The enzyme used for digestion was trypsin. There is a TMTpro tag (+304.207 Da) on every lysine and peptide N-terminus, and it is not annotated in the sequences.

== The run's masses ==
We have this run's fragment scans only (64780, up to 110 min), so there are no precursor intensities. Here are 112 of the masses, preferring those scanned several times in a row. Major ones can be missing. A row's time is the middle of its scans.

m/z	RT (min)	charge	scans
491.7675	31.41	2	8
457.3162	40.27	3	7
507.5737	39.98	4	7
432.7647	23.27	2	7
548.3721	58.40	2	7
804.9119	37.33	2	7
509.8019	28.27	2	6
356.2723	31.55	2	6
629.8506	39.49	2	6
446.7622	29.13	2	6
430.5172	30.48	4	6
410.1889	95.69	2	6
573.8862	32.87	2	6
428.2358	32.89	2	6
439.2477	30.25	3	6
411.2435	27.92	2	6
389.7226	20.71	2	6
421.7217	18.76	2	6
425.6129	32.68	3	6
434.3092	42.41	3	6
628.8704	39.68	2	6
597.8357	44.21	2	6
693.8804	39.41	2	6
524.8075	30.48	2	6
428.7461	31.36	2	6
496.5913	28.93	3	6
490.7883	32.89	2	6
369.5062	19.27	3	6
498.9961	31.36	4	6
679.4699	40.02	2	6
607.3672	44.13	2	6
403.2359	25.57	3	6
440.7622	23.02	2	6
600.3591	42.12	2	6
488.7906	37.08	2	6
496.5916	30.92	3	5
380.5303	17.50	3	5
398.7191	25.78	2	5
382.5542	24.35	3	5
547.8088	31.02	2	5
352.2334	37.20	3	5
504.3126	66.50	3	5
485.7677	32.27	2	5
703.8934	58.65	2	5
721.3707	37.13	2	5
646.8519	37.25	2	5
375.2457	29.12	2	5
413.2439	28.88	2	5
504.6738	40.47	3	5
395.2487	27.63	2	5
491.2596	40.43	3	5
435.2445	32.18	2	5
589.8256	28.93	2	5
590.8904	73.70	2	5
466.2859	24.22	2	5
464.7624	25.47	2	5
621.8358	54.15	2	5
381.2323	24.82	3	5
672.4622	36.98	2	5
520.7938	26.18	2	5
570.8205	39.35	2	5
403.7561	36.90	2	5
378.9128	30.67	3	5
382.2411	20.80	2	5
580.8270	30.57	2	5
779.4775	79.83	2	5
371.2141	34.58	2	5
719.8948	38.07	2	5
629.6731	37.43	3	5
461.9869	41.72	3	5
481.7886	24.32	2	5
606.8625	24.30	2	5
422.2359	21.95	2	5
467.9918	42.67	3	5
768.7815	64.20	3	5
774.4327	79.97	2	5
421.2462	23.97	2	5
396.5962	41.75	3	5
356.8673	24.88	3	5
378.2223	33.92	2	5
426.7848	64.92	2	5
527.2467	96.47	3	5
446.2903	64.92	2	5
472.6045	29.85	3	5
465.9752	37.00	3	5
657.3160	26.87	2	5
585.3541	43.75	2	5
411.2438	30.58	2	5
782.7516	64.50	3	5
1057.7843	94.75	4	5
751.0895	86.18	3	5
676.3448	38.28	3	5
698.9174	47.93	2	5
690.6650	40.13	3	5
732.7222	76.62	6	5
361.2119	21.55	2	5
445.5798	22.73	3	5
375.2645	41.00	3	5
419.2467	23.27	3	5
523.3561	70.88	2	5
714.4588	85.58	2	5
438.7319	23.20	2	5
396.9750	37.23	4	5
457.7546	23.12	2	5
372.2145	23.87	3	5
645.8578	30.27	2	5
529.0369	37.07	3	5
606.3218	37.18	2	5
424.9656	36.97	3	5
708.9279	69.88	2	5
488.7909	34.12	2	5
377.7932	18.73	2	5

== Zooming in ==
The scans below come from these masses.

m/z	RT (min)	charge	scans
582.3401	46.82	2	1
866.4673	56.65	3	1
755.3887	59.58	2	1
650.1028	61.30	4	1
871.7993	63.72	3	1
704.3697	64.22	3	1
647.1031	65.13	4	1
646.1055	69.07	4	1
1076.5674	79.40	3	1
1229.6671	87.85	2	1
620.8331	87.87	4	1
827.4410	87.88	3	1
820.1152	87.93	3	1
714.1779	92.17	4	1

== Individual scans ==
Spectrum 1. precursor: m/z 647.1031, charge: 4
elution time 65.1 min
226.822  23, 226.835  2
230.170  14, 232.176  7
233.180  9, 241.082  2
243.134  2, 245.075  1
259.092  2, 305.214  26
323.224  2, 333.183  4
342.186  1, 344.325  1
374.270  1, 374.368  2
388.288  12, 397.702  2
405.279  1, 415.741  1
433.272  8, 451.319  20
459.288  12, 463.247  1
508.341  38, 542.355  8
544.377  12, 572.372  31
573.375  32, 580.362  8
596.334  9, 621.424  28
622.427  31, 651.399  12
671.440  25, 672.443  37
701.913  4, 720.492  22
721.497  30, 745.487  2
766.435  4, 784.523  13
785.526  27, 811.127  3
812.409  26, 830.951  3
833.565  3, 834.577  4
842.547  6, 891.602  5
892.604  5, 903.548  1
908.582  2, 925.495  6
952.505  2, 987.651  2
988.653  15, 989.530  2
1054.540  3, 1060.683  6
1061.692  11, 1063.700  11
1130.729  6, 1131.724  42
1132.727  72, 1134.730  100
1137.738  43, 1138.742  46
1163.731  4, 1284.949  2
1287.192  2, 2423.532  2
Fragment annotation:
y1 +K	451.319
y2 +E	580.362
y3 +A	651.399
y4++ +K	542.355
y6++ +EW(+3.99)	701.913
y7++ +E	766.435
y8++ +E	830.951
b1 +Q	433.272
b2 +Y	596.334
b4 +SE	812.409
b5 +L	925.495
b6 +E	1054.540
a1	405.279
whole tag	305.214
Best candidate: QYSELEEEW(+3.99)KAEK
Certainty: 40%

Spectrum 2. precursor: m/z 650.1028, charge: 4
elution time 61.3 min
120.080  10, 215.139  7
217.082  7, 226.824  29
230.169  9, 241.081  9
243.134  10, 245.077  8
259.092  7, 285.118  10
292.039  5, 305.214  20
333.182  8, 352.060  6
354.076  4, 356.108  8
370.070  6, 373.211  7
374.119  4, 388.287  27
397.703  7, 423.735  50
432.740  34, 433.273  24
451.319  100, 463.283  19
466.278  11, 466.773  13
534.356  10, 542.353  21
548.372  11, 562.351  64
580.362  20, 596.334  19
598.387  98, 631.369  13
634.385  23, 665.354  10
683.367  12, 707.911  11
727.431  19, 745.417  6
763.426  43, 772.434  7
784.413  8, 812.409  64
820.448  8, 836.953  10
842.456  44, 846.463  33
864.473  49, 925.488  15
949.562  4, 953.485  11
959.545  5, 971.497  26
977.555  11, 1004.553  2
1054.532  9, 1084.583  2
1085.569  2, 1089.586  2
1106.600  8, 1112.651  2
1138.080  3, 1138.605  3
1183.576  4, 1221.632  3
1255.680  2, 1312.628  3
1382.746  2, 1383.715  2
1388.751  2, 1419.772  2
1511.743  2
Fragment annotation:
y1 +K	451.319
y2 +E	580.362
y4++ +KA	542.353
y6++ +EW(+15.99)	707.911
y7++ +E	772.434
y8++ +E	836.953
b1 +Q	433.273
b2 +Y	596.334
b3 +S	683.367
b4 +E	812.409
b5 +L	925.488
b6 +E	1054.532
b7 +E	1183.576
b8 +E	1312.628
y2-H2O	562.351
y7-H2O++	763.426
b3-H2O	665.354
a4	784.413
whole tag	305.214
Best candidate: QYSELEEEW(+15.99)KAEK
Certainty: 90%

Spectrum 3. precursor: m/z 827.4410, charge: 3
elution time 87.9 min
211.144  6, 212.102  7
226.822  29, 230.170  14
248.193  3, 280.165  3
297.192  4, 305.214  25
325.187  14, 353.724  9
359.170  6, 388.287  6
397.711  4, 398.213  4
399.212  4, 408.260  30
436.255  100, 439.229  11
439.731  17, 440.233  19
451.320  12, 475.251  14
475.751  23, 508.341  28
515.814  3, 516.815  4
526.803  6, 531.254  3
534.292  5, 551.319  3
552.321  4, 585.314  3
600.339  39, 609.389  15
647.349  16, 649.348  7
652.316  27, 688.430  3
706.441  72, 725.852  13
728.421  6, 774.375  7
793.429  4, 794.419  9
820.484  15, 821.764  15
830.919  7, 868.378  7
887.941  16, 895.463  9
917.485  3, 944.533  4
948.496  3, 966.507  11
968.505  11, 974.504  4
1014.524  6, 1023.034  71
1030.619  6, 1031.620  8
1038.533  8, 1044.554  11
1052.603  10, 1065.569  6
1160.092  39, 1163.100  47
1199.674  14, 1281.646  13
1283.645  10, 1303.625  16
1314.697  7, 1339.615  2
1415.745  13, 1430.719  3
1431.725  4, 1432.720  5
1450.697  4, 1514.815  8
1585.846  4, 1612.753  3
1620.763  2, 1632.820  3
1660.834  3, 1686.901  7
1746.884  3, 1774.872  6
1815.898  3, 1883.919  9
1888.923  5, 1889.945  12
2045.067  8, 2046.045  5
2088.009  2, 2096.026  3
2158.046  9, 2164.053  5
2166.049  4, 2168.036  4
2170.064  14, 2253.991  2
Fragment annotation: no ion series assigned
Best candidate: none found

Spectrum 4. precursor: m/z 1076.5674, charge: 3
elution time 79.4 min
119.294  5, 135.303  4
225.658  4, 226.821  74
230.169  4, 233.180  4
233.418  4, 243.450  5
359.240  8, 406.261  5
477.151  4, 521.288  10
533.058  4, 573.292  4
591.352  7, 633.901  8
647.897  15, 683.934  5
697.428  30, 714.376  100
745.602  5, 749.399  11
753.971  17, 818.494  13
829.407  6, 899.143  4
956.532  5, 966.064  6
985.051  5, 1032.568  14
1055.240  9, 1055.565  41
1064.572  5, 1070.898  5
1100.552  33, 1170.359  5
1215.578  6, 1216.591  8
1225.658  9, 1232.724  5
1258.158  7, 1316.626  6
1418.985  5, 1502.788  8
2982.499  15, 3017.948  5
Fragment annotation:
y3 +AIR	359.240
y6 +PEE	714.376
y7 +D	829.407
y10 +GTI	1100.552
y11 +N(+0.98)	1215.578
y12 +T	1316.626
b1 +T	406.261
b2 +D	521.288
b4 +LD	749.399
b5++ +K	591.352
b6++ +L	647.897
b7++ +V	697.428
b8++ +I	753.971
b9++ +E	818.494
b11++ +M(+15.99)E	956.532
b13++ +TN(+0.98)	1064.572
b13-H2O++	1055.565
precursor-NH3+++	1070.898
y11 iso1	1216.591
Best candidate: TDLDKLVIEM(+15.99)ETN(+0.98)GTIDPEEAIR
Certainty: 99%

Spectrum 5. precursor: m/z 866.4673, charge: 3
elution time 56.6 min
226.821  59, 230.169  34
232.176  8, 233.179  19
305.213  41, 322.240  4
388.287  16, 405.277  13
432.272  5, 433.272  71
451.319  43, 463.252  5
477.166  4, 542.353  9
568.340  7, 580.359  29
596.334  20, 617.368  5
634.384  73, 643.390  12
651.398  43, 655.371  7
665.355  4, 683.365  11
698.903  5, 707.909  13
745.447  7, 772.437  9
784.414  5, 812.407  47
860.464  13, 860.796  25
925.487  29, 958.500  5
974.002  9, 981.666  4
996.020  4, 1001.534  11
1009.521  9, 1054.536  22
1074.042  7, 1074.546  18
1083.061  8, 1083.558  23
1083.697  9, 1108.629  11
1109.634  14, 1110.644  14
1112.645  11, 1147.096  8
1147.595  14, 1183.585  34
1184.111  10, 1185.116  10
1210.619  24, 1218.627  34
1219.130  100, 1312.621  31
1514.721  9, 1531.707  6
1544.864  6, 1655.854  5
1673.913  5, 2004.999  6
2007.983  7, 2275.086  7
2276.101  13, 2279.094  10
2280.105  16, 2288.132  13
The same neutral mass as scan 2, at another charge, but 5 min earlier. The peaks in common include scan 2's b6, b7, b8, y1, y2, y4++, y6++ and y7++.
Fragment annotation:
y1 +K	451.319
y2 +E	580.359
y3 +A	651.398
y4 +K	1083.697
y4++	542.353
y5++ +W(+15.99)	643.390
y6++ +E	707.909
y7++ +E	772.437
y11++	1001.534
y12++ +Y	1083.061
b1 +Q	433.272
b2 +Y	596.334
b3 +S	683.365
b4 +E	812.407
b5 +L	925.487
b6 +E	1054.536
b7 +E	1183.585
b8 +E	1312.621
b10++ +W(+15.99)K	974.002
b11++ +A	1009.521
b12++ +E	1074.042
y6-H2O++	698.903
y12-NH3++	1074.546
b3-H2O	665.355
a1	405.277
a2	568.340
a3	655.371
a4	784.414
precursor-H2O+++	860.464
precursor-NH3+++	860.796
whole tag	305.213
Best candidate: QYSELEEEW(+15.99)KAEK
Certainty: 90%

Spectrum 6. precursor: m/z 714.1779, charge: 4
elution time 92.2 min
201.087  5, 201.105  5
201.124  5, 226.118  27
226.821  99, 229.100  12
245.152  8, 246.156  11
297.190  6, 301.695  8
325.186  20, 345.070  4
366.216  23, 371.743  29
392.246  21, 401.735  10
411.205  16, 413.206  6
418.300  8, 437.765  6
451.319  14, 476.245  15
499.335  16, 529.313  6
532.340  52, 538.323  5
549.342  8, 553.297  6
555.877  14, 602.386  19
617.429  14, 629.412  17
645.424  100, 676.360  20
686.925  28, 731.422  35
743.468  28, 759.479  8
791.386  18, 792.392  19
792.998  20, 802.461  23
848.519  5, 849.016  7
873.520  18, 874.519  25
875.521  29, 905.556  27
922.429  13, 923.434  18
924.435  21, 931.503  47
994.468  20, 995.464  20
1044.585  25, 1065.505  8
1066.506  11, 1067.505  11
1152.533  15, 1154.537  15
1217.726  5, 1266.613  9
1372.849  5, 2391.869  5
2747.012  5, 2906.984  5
Fragment annotation:
y1 +K	451.319
y3++ +NK	499.335
y4++ +L	555.877
y5++ +F	629.412
y6 +D	1372.849
y6++	686.925
y7++ +L	743.468
y8++ +V	792.998
y10++ +PQ	905.556
b1 +S	392.246
b3 +PL	602.386
b4 +E	731.422
b5 +A	802.461
b6 +E	931.503
b7 +L	1044.585
y9-NH3++	848.519
internal PQV	325.186
internal PQVLD	553.297
y9-NH3++ iso1	849.016
Best candidate: SPLEAELPQVLDFLNKK
Certainty: 99%
Probable second peptide in the scan: LNIPMLSAAMDTVTEAR/3 at m/z 713.05, with y2 246.156, y4 476.245, b2 532.340, b3 645.424, y6 676.360, y7 791.386, b5 873.520, y8 922.429

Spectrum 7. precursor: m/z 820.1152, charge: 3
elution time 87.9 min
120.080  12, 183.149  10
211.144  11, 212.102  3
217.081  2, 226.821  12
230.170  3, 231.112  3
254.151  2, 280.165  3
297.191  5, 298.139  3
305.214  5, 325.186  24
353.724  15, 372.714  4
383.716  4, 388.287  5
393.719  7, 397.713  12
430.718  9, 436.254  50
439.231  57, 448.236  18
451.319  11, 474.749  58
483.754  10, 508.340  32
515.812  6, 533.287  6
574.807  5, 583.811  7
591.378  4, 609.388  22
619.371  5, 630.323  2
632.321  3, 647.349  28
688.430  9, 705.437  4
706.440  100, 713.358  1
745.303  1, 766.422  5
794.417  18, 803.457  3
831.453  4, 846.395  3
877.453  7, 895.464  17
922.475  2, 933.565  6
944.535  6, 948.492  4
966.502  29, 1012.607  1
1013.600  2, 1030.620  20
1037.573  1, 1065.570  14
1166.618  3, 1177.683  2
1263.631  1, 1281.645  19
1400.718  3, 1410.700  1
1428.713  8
Fragment annotation:
y1 +K	451.319
y2 +G	508.340
y3 +T	609.388
y4 +P	706.440
y4++	353.724
y6 +LN	933.565
y7 +P	1030.620
y7++	515.812
y8 +F	1177.683
b1 +M	436.254
b3 +PN	647.349
b4 +F	794.417
b5 +T	895.464
b6 +A	966.502
b7 +V	1065.570
b8 +T	1166.618
b9 +D	1281.645
b10 +F	1428.713
y3-H2O	591.378
y4-H2O	688.430
y5-NH3	803.457
y7-H2O	1012.607
y7-NH3	1013.600
b3-NH3	630.323
b5-H2O	877.453
b6-H2O	948.492
b9-H2O	1263.631
b10-H2O	1410.700
a4	766.422
a7	1037.573
a10	1400.718
internal PL-CO	183.149
internal PL	211.144
internal PN	212.102
internal TD	217.081
internal PLN	325.186
imm(F)	120.080
whole tag	305.214
Best candidate: MPNFTAVTDFPLNPTGK
Certainty: 99%

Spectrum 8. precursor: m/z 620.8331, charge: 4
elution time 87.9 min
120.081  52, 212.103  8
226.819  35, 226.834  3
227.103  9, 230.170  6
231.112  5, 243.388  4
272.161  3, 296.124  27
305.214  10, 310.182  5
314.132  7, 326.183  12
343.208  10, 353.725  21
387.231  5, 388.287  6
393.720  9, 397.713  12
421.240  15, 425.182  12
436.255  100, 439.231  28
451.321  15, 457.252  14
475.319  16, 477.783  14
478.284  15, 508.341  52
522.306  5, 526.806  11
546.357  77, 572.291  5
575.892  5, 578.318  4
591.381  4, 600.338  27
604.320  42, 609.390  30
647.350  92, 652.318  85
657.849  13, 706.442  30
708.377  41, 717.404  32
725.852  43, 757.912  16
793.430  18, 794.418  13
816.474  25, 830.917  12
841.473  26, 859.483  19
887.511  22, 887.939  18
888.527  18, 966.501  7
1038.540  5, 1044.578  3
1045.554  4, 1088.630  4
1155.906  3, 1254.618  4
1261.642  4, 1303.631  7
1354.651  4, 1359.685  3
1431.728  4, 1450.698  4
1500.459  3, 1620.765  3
Compared with scan 7, this peptide measures about 21.98 Da heavier. Recurring here: scan 7's b3, b4, b6, y1, y2, y3, y4 and y4++. Moved by the same mass: scan 7's b9 to 1303.631, b10 to 1450.698.
Fragment annotation:
y1 +K	451.321
y2 +G	508.341
y3 +T	609.390
y4 +P	706.442
y4++	353.725
y9++	657.849
y10++ +T	708.377
y11++ +V	757.912
y12++ +A	793.430
b1 +M	436.255
b3 +PN	647.350
b4 +F	794.418
b6 +TA	966.501
b9 +VTD(+21.98)	1303.631
b10 +F	1450.698
y3-H2O	591.381
internal TAV	272.161
imm(F)	120.081
whole tag	305.214
Best candidate: MPNFTAVTDFPLNPTGK and a sodium ion in place of a proton (+21.982 Da), position not fixed by the fragments
Certainty: 90%

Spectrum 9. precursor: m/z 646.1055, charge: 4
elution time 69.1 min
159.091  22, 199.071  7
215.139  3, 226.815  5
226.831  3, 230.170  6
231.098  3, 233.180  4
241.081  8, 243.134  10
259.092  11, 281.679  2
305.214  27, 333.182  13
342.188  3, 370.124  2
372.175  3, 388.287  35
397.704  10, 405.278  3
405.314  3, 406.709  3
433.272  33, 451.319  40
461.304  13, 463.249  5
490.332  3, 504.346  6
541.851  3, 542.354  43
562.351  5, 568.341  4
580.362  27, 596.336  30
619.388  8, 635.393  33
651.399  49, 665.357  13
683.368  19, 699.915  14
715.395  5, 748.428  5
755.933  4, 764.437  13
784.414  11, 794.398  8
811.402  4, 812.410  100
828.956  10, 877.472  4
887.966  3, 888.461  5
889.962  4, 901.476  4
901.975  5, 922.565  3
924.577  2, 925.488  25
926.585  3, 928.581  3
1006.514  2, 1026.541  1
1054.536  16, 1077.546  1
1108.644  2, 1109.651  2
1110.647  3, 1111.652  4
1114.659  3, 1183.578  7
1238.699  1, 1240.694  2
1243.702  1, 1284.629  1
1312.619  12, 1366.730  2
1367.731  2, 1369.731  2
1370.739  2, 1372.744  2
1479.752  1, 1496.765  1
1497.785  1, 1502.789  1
Relative to scan 5, this peptide measures about 15.99 Da lighter. Recurring here: scan 5's b5, b6, b7, b8, y1, y2, y3 and y4++. Moved by the same mass, divided by the ion's charge: scan 5's y5++ to 635.393, y6++ to 699.915, y7++ to 764.437.
Fragment annotation:
y1 +K	451.319
y2 +E	580.362
y3 +A	651.399
y4++ +K	542.354
y5++ +W	635.393
y6++ +E	699.915
y7++ +E	764.437
y8++ +E	828.956
b1 +Q	433.272
b2 +Y	596.336
b3 +S	683.368
b4 +E	812.410
b5 +L	925.488
b6 +E	1054.536
b7 +E	1183.578
b8 +E	1312.619
y2-H2O	562.351
y2-H2O++	281.679
b3-H2O	665.357
b4-H2O	794.398
a1	405.278
a2	568.341
a4	784.414
a6	1026.541
a8	1284.629
internal EL-CO	215.139
internal EE-CO	231.098
internal EE-H2O	241.081
internal EL	243.134
internal EE	259.092
internal ELE	372.175
internal KA	504.346
internal WK	619.388
internal EWK	748.428
internal EEWK	877.472
imm(W)	159.091
whole tag	305.214
Best candidate: QYSELEEEWKAEK
Certainty: 99%

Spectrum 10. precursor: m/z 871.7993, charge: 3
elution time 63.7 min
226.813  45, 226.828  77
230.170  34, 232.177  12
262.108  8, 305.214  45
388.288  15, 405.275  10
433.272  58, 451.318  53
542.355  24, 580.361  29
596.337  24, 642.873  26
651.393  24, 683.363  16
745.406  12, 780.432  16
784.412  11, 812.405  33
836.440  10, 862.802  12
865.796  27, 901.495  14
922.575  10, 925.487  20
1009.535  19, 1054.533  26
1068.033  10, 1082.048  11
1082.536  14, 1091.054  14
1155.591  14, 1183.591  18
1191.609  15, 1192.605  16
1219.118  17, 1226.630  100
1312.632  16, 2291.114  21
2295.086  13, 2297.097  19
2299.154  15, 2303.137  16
Compared with scan 9, the neutral mass is about 31.98 Da heavier. Shared peaks include scan 9's b5, b6, b7, b8, y1, y2, y3 and y4++. Shifted by that mass, divided by the ion's charge: that scan's y7++ to 780.432.
Fragment annotation:
y1 +K	451.318
y2 +E	580.361
y3 +A	651.393
y4++ +K	542.355
y7++ +EEW(+31.99)	780.432
y9++ +LE	901.495
y11++ +SE	1009.535
y12++ +Y	1091.054
b1 +Q	433.272
b2 +Y	596.337
b3 +S	683.363
b4 +E	812.405
b5 +L	925.487
b6 +E	1054.533
b7 +E	1183.591
b8 +E	1312.632
b12++	1082.048
y5-NH3++	642.873
y8-NH3++	836.440
y12-NH3++	1082.536
a1	405.275
a4	784.412
precursor-H2O+++	865.796
whole tag	305.214
Best candidate: QYSELEEEW(+31.99)KAEK
Certainty: 90%

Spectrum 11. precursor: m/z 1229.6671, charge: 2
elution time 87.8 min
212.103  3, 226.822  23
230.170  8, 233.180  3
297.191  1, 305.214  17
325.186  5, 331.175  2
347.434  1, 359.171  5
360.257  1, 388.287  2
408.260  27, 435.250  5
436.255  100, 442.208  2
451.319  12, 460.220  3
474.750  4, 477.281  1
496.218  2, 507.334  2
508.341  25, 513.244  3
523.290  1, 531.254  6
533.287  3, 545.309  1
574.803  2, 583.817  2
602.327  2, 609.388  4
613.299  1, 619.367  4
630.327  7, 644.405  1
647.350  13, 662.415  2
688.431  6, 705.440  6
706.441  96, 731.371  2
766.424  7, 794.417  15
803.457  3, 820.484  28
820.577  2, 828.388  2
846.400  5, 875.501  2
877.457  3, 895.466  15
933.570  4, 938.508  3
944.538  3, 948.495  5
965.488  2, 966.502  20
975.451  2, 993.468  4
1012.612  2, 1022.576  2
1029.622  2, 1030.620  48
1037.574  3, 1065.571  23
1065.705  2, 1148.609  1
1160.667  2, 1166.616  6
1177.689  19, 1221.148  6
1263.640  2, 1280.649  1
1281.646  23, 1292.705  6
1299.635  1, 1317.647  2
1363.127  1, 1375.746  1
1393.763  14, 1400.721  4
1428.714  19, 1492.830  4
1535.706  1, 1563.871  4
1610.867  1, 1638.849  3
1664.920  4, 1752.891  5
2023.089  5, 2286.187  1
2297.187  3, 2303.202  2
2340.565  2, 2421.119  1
Same neutral mass as scan 7, at another charge and at about the same time. Recurring here: scan 7's b10, y1, y2, y3, y4, y6, y7 and y8.
Fragment annotation:
y1 +K	451.319
y2 +G	508.341
y3 +T	609.388
y4 +P	706.441
y5 +N	820.484
y6 +L	933.570
y7 +P	1030.620
y8 +F	1177.689
y9 +D	1292.705
y10 +T	1393.763
y11 +V	1492.830
y12 +A	1563.871
y13 +T	1664.920
y16 +PNF	2023.089
b1 +M	436.255
b3 +PN	647.350
b4 +F	794.417
b5 +T	895.466
b6 +A	966.502
b7 +V	1065.571
b8 +T	1166.616
b9 +D	1281.646
b10 +F	1428.714
b12 +PL	1638.849
b13 +N	1752.891
y4-H2O	688.431
y5-NH3	803.457
y7-H2O	1012.612
y8-NH3	1160.667
y10-H2O	1375.746
b3-NH3	630.327
b5-H2O	877.457
b6-H2O	948.495
b8-H2O	1148.609
b9-H2O	1263.640
a1	408.260
a4	766.424
a6	938.508
a7	1037.574
a10	1400.721
precursor-NH3++	1221.148
internal PN	212.103
internal PLN	325.186
internal PNF	359.171
internal PNFT	460.220
internal PLNPT	523.290
internal PNFTA	531.254
whole tag	305.214
Best candidate: MPNFTAVTDFPLNPTGK
Certainty: 99%

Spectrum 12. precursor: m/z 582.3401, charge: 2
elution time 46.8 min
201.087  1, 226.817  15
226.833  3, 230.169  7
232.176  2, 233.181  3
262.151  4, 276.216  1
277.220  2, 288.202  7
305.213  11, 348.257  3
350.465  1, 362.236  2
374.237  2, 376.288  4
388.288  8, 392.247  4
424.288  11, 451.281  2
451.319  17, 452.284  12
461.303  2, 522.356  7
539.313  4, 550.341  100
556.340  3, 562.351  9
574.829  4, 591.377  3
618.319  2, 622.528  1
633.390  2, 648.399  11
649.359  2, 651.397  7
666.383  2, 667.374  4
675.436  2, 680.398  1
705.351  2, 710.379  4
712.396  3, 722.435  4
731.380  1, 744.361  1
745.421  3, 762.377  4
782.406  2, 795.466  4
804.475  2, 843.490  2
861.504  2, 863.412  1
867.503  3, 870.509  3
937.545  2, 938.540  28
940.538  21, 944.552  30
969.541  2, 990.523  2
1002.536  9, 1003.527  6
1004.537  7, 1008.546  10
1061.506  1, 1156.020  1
Fragment annotation: no ion series assigned
Best candidate: not identified
Some peaks fit a peptide that may have been co-isolated: SFQDTTGSGTGDLR/3 at m/z 582.63, with y2 288.202, b2 539.313, y6 618.319, b3 667.374, y7 705.351, y8 762.377, b4 782.406

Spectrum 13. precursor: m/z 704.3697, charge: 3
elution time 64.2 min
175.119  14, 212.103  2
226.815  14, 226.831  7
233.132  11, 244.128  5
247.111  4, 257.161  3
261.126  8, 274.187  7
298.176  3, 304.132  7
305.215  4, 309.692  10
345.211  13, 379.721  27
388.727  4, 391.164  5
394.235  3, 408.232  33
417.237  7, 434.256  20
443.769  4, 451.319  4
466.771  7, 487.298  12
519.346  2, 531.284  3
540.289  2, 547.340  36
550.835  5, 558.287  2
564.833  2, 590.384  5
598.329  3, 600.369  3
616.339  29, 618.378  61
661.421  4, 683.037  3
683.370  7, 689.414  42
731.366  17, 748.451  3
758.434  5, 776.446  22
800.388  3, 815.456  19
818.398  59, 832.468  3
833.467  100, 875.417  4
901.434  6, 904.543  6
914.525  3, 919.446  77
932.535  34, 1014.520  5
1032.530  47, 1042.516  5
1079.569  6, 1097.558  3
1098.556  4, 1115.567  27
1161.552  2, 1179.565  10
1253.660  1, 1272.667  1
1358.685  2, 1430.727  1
Fragment annotation:
y1 +R	175.119
y2 +V	274.187
y4 +NV	487.298
y5 +E	616.339
y6 +D	731.366
y7 +S	818.398
y8 +T	919.446
y9 +L	1032.530
y10 +M(+15.99)	1179.565
b1 +E	434.256
b2 +L	547.340
b3 +A	618.378
b4 +A	689.414
b5 +S	776.446
b6 +G	833.467
b7 +V	932.535
b8 +M(+15.99)	1079.569
y2-NH3	257.161
y5-H2O	598.329
y7-H2O	800.388
y8-H2O	901.434
y9-H2O	1014.520
y10-CH4SO	1115.567
y10-H2O	1161.552
y13-CH4SO	1358.685
b3-H2O	600.369
b5-H2O	758.434
b6-H2O	815.456
b7-H2O	914.525
a2	519.346
a3	590.384
a4	661.421
a5	748.451
a7	904.543
precursor-CH4SO+++	683.037
internal M(+15.99)L-CO	233.132
internal SGV	244.128
internal VM(+15.99)	247.111
internal M(+15.99)L	261.126
internal GVM(+15.99)	304.132
internal SGVM(+15.99)	391.164
whole tag	305.215
Best candidate: ELAASGVM(+15.99)LTSDENVVR
Certainty: 99%

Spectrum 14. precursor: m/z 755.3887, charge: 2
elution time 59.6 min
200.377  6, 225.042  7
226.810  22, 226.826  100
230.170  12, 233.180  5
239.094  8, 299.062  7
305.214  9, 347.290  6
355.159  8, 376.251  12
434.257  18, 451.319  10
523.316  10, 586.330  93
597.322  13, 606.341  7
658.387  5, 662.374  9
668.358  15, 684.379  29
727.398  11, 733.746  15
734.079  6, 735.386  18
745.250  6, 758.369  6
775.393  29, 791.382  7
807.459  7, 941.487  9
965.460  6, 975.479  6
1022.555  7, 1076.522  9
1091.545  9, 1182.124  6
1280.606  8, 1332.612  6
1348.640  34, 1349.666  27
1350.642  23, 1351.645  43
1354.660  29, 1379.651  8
Fragment annotation:
y7	775.393
y9 +AE	975.479
y10 +T	1076.522
b1 +E	434.257
b3 +TA	606.341
b4 +E	735.386
b8	1091.545
y7-NH3	758.369
whole tag	305.214
Best candidate: ETAEPGAMLMR
Certainty: 85%

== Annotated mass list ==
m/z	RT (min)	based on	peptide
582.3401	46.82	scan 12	unassigned
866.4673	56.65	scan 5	QYSELEEEW(+15.99)KAEK
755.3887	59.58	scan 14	ETAEPGAMLMR
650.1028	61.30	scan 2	QYSELEEEW(+15.99)KAEK
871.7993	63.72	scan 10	QYSELEEEW(+31.99)KAEK
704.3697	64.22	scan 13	ELAASGVM(+15.99)LTSDENVVR
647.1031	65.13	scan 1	QYSELEEEW(+3.99)KAEK (only a guess)
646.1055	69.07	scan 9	QYSELEEEWKAEK
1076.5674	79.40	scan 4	TDLDKLVIEM(+15.99)ETN(+0.98)GTIDPEEAIR
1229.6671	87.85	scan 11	MPNFTAVTDFPLNPTGK
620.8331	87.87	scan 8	MPNFTAVTDFPLNPTGK plus a sodium ion in place of a proton (+21.982 Da), site not determined
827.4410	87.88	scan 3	unassigned
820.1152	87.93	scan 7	MPNFTAVTDFPLNPTGK
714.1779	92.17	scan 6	SPLEAELPQVLDFLNKK